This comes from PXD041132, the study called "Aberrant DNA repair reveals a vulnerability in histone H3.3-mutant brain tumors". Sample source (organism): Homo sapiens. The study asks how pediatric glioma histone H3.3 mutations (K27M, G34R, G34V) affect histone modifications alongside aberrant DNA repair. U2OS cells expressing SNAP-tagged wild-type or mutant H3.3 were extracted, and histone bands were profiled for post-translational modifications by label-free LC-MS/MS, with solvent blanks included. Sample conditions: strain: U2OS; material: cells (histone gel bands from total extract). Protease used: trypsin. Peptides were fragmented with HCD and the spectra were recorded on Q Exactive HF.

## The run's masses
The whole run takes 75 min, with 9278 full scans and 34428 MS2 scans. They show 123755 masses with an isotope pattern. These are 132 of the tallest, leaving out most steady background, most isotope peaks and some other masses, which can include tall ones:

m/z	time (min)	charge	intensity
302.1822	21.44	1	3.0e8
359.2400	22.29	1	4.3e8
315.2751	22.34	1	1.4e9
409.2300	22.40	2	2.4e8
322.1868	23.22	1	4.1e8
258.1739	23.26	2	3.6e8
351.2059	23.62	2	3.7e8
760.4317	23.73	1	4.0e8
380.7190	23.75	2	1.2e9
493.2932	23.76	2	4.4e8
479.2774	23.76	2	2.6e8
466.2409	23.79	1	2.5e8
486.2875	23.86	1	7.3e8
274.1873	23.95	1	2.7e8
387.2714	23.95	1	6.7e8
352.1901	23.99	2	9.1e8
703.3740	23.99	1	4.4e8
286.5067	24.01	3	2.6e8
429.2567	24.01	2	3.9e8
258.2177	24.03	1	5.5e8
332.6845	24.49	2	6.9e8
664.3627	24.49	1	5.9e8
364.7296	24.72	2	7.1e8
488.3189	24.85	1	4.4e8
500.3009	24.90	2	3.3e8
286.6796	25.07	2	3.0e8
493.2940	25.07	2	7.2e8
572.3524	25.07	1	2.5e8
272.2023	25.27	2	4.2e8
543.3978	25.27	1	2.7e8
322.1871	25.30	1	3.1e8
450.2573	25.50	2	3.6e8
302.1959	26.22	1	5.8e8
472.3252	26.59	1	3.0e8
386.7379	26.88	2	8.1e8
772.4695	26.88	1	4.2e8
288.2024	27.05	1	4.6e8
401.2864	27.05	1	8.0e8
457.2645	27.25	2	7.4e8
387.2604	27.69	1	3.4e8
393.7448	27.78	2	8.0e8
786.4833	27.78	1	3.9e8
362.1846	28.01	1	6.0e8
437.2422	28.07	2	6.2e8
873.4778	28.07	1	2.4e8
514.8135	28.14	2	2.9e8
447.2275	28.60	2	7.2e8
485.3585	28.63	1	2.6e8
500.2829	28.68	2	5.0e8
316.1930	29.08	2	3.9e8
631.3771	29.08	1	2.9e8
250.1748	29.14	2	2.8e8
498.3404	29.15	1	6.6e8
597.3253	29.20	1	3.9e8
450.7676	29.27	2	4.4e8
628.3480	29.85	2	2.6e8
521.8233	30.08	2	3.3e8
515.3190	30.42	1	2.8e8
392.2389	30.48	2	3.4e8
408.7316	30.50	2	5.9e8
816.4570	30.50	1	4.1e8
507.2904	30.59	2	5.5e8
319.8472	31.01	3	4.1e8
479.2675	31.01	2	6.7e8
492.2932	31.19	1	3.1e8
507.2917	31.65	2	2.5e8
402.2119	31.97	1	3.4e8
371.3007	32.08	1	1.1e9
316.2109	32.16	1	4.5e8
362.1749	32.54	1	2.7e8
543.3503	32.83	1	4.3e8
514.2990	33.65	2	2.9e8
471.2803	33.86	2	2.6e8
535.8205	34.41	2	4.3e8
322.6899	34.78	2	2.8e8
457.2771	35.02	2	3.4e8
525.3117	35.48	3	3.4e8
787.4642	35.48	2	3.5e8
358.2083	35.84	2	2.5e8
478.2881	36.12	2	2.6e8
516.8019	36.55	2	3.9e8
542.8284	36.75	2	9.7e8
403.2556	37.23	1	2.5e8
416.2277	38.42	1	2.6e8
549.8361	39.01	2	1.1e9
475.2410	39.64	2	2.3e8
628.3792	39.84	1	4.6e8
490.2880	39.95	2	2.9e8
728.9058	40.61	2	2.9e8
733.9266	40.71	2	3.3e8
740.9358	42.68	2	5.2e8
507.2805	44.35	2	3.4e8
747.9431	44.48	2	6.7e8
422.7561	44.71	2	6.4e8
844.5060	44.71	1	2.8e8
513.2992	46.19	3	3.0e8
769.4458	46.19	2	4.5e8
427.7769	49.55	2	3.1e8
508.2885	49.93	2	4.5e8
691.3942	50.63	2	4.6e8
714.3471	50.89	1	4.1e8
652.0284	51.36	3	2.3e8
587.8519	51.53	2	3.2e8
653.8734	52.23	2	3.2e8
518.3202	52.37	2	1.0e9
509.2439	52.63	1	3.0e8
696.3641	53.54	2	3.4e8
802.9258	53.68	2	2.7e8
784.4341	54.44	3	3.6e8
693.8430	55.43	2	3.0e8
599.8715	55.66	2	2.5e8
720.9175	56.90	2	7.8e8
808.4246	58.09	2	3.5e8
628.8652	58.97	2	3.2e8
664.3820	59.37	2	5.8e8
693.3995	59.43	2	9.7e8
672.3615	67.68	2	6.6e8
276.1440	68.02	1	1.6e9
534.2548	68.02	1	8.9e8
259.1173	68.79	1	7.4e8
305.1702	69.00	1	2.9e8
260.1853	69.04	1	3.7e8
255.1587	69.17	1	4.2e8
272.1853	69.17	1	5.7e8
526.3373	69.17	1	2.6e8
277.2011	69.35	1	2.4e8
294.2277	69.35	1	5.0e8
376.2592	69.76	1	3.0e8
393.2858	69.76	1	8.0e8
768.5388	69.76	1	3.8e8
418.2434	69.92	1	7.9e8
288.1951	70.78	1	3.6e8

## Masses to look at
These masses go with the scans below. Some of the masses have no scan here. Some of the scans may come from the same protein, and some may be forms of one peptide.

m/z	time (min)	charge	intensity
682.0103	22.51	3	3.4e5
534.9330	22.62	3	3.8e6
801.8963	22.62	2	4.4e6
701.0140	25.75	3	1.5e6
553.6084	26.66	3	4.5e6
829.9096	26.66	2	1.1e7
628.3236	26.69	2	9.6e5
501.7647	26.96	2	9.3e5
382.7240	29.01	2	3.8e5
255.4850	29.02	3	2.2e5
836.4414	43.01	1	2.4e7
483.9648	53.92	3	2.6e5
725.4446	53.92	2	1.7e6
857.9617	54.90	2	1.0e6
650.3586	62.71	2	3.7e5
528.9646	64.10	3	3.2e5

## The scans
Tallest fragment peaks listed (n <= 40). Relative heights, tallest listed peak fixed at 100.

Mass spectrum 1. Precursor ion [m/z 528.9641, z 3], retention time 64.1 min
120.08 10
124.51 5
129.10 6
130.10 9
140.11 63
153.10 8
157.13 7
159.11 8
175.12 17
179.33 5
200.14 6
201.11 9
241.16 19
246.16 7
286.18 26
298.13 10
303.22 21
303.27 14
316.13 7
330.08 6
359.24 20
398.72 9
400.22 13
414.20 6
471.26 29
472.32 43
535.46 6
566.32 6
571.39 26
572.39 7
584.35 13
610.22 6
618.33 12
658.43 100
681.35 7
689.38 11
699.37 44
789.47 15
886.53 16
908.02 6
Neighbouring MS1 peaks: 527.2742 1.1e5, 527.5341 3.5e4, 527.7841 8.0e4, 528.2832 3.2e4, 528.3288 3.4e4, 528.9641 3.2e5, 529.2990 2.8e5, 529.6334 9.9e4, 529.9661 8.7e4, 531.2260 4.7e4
Fragment assignments: {"y1 +R": 175.12, "y2 +A": 246.16, "y3 +L": 359.24, "y4 +L": 472.32, "y5 +V": 571.39, "y6 +S": 658.43, "y7 +M": 789.47, "y8 +P": 886.53, "b2 +TK(prop)": 286.18, "b3 +N": 400.22, "b4 +A": 471.26, "b5 +L": 584.35, "b6 +D": 699.37, "b7^2 +P": 398.72, "b5-H2O": 566.32, "b6-H2O": 681.35, "int. PMS-H2O": 298.13, "int. PMS": 316.13}
Candidate sequences:
1) TK(prop)NALDPMSVLLAR (likely, 80%)

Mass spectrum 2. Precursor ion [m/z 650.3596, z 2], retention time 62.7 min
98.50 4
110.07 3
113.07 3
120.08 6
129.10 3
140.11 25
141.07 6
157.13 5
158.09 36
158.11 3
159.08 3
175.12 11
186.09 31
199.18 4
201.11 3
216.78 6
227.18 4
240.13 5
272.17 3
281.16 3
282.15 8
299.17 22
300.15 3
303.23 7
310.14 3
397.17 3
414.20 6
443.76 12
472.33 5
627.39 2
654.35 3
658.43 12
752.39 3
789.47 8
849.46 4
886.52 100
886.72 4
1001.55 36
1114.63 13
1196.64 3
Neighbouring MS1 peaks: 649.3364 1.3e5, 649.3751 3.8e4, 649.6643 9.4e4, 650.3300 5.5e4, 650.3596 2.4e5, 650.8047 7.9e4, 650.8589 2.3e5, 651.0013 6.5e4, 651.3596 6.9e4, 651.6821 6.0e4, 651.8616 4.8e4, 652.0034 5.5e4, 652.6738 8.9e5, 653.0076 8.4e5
Fragment assignments: {"y1 +R": 175.12, "y4 +LLA": 472.33, "y6 +SV": 658.43, "y7 +M": 789.47, "y8 +P": 886.52, "y8^2": 443.76, "y9 +D": 1001.55, "y10 +L": 1114.63, "b2 +NA": 186.09, "b3 +L": 299.17, "b4 +D": 414.20, "b3-H2O": 281.16, "b3-NH3": 282.15, "b4-NH3": 397.17, "a2": 158.09, "int. LL-CO": 199.18, "int. LL": 227.18, "int. ALD": 300.15}
Candidate sequences:
1) NALDPMSVLLAR (near certain, 99%)

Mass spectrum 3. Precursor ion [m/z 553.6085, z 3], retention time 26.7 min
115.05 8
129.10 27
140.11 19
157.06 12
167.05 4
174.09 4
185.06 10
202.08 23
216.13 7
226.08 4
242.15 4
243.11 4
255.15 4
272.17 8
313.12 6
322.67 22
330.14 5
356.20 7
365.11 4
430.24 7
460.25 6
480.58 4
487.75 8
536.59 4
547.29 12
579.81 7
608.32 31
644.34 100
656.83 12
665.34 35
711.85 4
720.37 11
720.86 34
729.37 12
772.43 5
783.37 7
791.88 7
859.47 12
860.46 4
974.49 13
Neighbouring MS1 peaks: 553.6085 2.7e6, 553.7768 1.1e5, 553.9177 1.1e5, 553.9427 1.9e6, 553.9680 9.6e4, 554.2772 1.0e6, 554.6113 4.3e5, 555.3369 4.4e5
Fragment assignments: {"y2 +PR": 272.17, "y4 +ST": 460.25, "y5 +S": 547.29, "y6 +P": 644.34, "y6^2": 322.67, "y7 +K": 772.43, "y8 +S": 859.47, "y8^2": 430.24, "y9 +D": 974.49, "y9^2": 487.75, "y10^2 +K(prop)": 579.81, "y11^2 +G": 608.32, "y12^2 +N": 665.34, "y13^2 +Q": 729.37, "b2 +SN": 202.08, "b3 +Q": 330.14, "y2-NH3": 255.15, "y3-NH3": 356.20, "y12-NH3^2": 656.83, "y13-H2O^2": 720.37, "y13-NH3^2": 720.86, "b2-NH3": 185.06, "b3-NH3": 313.12, "a2": 174.09, "int. SK": 216.13, "int. GK(prop)": 242.15, "int. NQ": 243.11}
Candidate sequences:
1) SNQNGK(prop)DSKPSSTPR (very likely, 90%)

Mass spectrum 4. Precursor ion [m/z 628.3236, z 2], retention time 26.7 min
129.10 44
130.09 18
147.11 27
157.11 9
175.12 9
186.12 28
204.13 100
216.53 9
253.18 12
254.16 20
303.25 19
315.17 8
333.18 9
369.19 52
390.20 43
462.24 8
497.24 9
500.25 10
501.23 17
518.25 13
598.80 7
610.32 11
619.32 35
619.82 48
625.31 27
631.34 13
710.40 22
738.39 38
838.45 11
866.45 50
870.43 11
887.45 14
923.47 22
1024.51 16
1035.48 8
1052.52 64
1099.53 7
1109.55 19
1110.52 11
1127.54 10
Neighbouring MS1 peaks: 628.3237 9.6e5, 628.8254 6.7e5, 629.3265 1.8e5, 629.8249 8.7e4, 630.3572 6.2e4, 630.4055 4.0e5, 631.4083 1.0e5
Fragment assignments: {"y1 +K": 147.11, "y2 +G": 204.13, "y3 +E": 333.18, "y4 +G": 390.20, "y5 +Q": 518.25, "y6 +L": 631.34, "y8 +QQ": 887.45, "y10 +PD": 1099.53, "b2 +RP": 254.16, "b3 +D": 369.19, "b4 +Q": 497.24, "b5 +Q": 625.31, "b6 +L": 738.39, "b7 +Q": 866.45, "b8 +G": 923.47, "b8^2": 462.24, "b9 +E": 1052.52, "b10 +G": 1109.55, "y1-H2O": 129.10, "y1-NH3": 130.09, "y2-H2O": 186.12, "y3-H2O": 315.17, "y5-H2O": 500.25, "y5-NH3": 501.23, "y8-NH3": 870.43, "b9-NH3": 1035.48, "a6": 710.40, "a7": 838.45, "prec-H2O^2": 619.32, "prec-NH3^2": 619.82}
Candidate sequences:
1) RPDQQLQGEGK (near certain, 99%)

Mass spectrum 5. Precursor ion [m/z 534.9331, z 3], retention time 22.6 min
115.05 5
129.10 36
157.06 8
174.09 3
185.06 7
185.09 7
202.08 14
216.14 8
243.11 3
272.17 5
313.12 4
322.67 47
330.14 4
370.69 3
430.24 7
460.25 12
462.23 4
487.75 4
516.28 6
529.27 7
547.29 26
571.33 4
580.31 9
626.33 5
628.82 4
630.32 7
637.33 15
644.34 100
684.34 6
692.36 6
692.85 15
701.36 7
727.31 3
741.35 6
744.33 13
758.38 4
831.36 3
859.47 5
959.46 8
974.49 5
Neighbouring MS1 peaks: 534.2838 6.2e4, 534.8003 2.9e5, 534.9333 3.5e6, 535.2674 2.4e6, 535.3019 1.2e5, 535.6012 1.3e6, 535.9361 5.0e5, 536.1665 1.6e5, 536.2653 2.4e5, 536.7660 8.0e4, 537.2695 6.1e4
Relative to scan 3, this peptide measures about 56.03 Da lighter. Shared peaks include that scan's y4, y5, y6, y6^2, y8, y8^2, y9 and y9^2. Moved by the same mass, divided by the ion's charge: that scan's y11^2 to 580.31, y12^2 to 637.33, y13^2 to 701.36.
Fragment assignments: {"y2 +PR": 272.17, "y4 +ST": 460.25, "y5 +S": 547.29, "y6 +P": 644.34, "y6^2": 322.67, "y8 +SK": 859.47, "y8^2": 430.24, "y9 +D": 974.49, "y9^2": 487.75, "y11^2 +GK": 580.31, "y12^2 +N": 637.33, "y13^2 +Q": 701.36, "y14^2 +N": 758.38, "b2 +SN": 202.08, "b3 +Q": 330.14, "b7": 744.33, "b8 +S": 831.36, "b9 +K": 959.46, "y6-H2O": 626.33, "y12-NH3^2": 628.82, "y13-H2O^2": 692.36, "y13-NH3^2": 692.85, "b2-NH3": 185.06, "b3-NH3": 313.12, "b7-NH3": 727.31, "a2": 174.09, "int. PS": 185.09, "int. SK": 216.14, "int. NQ": 243.11}
Candidate sequences:
1) SNQNGKDSKPSSTPR (near certain, 99%)

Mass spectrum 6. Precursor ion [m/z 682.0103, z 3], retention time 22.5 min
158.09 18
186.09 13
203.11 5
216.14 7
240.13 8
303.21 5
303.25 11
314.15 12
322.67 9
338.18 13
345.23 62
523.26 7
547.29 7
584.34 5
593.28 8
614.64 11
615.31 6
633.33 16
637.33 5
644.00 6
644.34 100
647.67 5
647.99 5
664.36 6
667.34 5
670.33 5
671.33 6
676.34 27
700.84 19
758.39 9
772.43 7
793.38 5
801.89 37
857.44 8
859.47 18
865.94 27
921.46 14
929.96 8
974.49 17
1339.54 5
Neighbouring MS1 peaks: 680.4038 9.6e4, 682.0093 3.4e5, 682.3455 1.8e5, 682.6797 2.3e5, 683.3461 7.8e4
Against scan 5, this peptide measures about 441.23 Da heavier. The peaks in common include that scan's y5, y6, y6^2, y8, y9 and y12^2.
Fragment assignments: {"y5": 547.29, "y6 +P": 644.34, "y6^2": 322.67, "y7 +K": 772.43, "y8 +S": 859.47, "y9 +D": 974.49, "y12^2 +NGK": 637.33, "y15^2 +SNQ": 801.89, "y16^2 +K": 865.94, "y17^2 +Q": 929.96, "y18^3 +A": 644.00, "b2 +NA": 186.09, "b3 +Q": 314.15, "b11^2": 593.28, "b13^2 +SK": 700.84, "y15-NH3^2": 793.38, "y16-NH3^2": 857.44, "y17-NH3^2": 921.46, "a2": 158.09, "prec-NH3^3": 676.34, "int. KS": 216.14}
Candidate sequences:
1) NAQKSNQNGKDSKPSSTPR (near certain, 99%)

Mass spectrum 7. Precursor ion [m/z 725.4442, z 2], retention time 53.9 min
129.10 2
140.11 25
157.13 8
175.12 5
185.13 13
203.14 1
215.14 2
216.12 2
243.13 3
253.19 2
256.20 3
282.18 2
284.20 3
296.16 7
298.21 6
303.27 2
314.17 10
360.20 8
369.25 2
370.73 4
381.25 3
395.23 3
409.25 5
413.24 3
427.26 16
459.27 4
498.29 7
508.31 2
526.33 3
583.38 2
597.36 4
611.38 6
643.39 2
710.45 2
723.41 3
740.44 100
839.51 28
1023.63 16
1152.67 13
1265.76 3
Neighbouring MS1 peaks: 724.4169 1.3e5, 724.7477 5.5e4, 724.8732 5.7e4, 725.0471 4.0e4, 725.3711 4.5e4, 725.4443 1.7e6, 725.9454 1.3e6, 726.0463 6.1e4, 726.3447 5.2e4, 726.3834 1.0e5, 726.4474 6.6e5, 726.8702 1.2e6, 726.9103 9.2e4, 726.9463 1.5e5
Fragment assignments: {"y1 +R": 175.12, "y3 +GQ": 360.20, "y4 +V": 459.27, "y5 +K(prop)": 643.39, "y6 +P": 740.44, "y6^2": 370.73, "y7 +V": 839.51, "y8 +K(prop)": 1023.63, "y9 +E": 1152.67, "y10 +L": 1265.76, "b2 +LA": 185.13, "b3 +L": 298.21, "b4 +E": 427.26, "b5 +K(prop)": 611.38, "b6 +V": 710.45, "y6-NH3": 723.41, "b4-H2O": 409.25, "a2": 157.13, "a5": 583.38, "int. LE-CO": 215.14, "int. LE": 243.13, "int. K(prop)V-CO": 256.20, "int. PK(prop)": 282.18, "int. K(prop)V": 284.20, "int. EK(prop)-H2O": 296.16, "int. EK(prop)": 314.17, "int. K(prop)VP": 381.25, "int. EK(prop)V-H2O": 395.23, "int. EK(prop)V": 413.24}
Candidate sequences:
1) LALEK(prop)VPK(prop)VGQR (very likely, 90%)

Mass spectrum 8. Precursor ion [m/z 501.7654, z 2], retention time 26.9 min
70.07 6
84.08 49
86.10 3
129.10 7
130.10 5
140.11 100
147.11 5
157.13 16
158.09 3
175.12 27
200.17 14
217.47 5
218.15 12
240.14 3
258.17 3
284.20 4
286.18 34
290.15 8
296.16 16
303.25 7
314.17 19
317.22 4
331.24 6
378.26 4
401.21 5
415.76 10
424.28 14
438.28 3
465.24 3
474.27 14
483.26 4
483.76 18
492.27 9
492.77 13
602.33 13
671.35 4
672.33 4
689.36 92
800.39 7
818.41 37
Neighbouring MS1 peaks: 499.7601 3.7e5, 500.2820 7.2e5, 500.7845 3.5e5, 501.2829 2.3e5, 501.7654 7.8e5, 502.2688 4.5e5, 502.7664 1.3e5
Fragment assignments: {"y1 +R": 175.12, "y2 +D": 290.15, "y3 +K(prop)": 474.27, "y4 +Q": 602.33, "y5 +S": 689.36, "y6 +E": 818.41, "b2 +K(prop)E": 314.17, "b3 +S": 401.21, "y1-NH3": 158.09, "y5-H2O": 671.35, "y5-NH3": 672.33, "y6-H2O": 800.39, "b2-H2O": 296.16, "a1": 157.13, "a2": 286.18}
Candidate sequences:
1) K(prop)ESQK(prop)DR (likely, 80%)
2) (prop)-KESQK(prop)DR (long shot, 10%)
The site of the modification is ambiguous.

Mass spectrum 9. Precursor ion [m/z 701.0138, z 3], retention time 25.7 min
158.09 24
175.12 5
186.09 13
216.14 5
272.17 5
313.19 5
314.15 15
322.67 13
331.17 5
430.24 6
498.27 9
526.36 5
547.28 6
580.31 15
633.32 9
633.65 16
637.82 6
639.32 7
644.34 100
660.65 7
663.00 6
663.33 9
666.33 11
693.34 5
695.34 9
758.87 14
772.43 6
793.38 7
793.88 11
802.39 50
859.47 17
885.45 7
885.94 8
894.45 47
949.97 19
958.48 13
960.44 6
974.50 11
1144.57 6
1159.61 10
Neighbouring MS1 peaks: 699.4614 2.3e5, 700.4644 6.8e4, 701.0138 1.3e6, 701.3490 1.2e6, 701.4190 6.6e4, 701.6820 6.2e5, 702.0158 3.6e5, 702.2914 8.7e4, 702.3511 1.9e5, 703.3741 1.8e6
Fragment assignments: {"y1 +R": 175.12, "y2 +P": 272.17, "y5 +SST": 547.28, "y6 +P": 644.34, "y6^2": 322.67, "y7 +K": 772.43, "y8 +S": 859.47, "y8^2": 430.24, "y9 +D": 974.50, "y11 +GK": 1159.61, "y11^2": 580.31, "y16^2": 894.45, "y17^2 +Q": 958.48, "y17^3": 639.32, "b2 +NA": 186.09, "b3 +Q": 314.15, "y15-NH3^2": 793.38, "y16-H2O^2": 885.45, "y16-NH3^2": 885.94, "y17-NH3^2": 949.97, "a2": 158.09, "prec-NH3^3": 695.34, "int. SK": 216.14, "int. SKP": 313.19, "y15-NH3^2 isotope": 793.88}
Candidate sequences:
1) NAQK(cam)SNQNGKDSKPSSTPR (long shot, 25%)
2) NAQKSNQNGK(cam)DSKPSSTPR (long shot, 10%)
The site of the modification is ambiguous.

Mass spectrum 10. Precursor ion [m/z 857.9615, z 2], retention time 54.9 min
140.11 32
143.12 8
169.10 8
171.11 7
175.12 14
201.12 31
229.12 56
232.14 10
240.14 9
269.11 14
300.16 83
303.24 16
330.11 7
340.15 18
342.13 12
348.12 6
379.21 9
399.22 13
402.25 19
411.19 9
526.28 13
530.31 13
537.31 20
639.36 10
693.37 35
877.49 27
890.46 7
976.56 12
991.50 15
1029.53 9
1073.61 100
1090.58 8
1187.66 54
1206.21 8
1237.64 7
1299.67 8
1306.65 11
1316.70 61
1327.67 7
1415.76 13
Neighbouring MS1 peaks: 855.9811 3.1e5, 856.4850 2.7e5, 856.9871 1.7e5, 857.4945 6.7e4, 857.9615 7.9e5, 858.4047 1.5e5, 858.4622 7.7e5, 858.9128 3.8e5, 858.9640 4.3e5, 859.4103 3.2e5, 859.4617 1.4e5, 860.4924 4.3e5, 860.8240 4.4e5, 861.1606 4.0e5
Fragment assignments: {"y1 +R": 175.12, "y2 +G": 232.14, "y4 +GL": 402.25, "y5 +Q": 530.31, "y6 +Y": 693.37, "y7 +K(prop)": 877.49, "y8 +V": 976.56, "y9 +P": 1073.61, "y9^2": 537.31, "y10 +N": 1187.66, "y11 +E": 1316.70, "y12 +V": 1415.76, "b2 +DL": 229.12, "b3 +A": 300.16, "b4 +V": 399.22, "y11-NH3": 1299.67, "a2": 201.12, "int. AV-CO": 143.12, "int. AV": 171.11}
Candidate sequences:
1) DLAVENPVK(prop)YQGLGR (very likely, 90%)

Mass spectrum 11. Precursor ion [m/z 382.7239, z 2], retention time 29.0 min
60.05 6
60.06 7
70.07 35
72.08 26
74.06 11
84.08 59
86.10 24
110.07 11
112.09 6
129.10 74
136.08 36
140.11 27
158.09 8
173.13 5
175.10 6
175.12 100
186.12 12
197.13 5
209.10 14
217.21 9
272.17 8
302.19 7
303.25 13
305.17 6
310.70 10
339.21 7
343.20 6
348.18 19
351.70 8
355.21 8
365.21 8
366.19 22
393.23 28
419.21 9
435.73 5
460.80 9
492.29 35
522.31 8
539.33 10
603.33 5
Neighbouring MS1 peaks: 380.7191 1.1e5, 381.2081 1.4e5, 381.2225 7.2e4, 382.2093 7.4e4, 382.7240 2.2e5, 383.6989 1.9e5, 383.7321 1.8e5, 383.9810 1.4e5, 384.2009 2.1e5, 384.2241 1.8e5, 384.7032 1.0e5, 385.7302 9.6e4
Fragment assignments: {"y1 +R": 175.12, "y3 +AF": 393.23, "y4 +V": 492.29, "y5^2 +K": 310.70, "y6^2 +G": 339.21, "y1-NH3": 158.09, "y5-NH3^2": 302.19, "a1": 60.05, "imm V": 72.08, "imm K-NH3": 84.08, "imm R-NH3": 112.09}
Candidate sequences:
1) SGKVAFR (near certain, 99%)

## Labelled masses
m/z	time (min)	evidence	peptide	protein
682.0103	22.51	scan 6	NAQKSNQNGKDSKPSSTPR	NPM1
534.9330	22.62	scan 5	SNQNGKDSKPSSTPR	NPM1
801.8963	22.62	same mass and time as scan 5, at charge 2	SNQNGKDSKPSSTPR	NPM1
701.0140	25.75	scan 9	NAQK(cam)SNQNGKDSKPSSTPR (only a guess)	NPM1, if the peptide is right
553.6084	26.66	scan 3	SNQNGK(prop)DSKPSSTPR	NPM1
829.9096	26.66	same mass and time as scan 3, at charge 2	SNQNGK(prop)DSKPSSTPR	NPM1
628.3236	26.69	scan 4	RPDQQLQGEGK	SERBP1
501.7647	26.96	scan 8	K(prop)ESQK(prop)DR (site uncertain)	SERBP1
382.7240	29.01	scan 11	SGKVAFR	FSCN1
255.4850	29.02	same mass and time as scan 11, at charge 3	SGKVAFR	FSCN1
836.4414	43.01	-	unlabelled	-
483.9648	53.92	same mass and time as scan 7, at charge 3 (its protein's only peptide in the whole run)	LALEK(prop)VPK(prop)VGQR	PI4K2A (rests on one peptide)
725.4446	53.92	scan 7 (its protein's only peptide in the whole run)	LALEK(prop)VPK(prop)VGQR	PI4K2A (rests on one peptide)
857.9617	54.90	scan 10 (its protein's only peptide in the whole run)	DLAVENPVK(prop)YQGLGR	BCS1L (rests on one peptide)
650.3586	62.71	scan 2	NALDPMSVLLAR	PRCP
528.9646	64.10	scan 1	TK(prop)NALDPMSVLLAR (uncertain)	PRCP, if the peptide is right

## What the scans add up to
- Scans 3, 5 and 6: 2 peptides of Nucleophosmin (NPM1, P06748). These scans cover residues 203-221 of its 294 residues. Scan 9 may belong here too.
- Scans 4 and 8: 2 peptides of SERPINE1 mRNA-binding protein 1 (SERBP1, Q8NC51). These scans cover residues 72-78 and 112-122 of its 408 residues.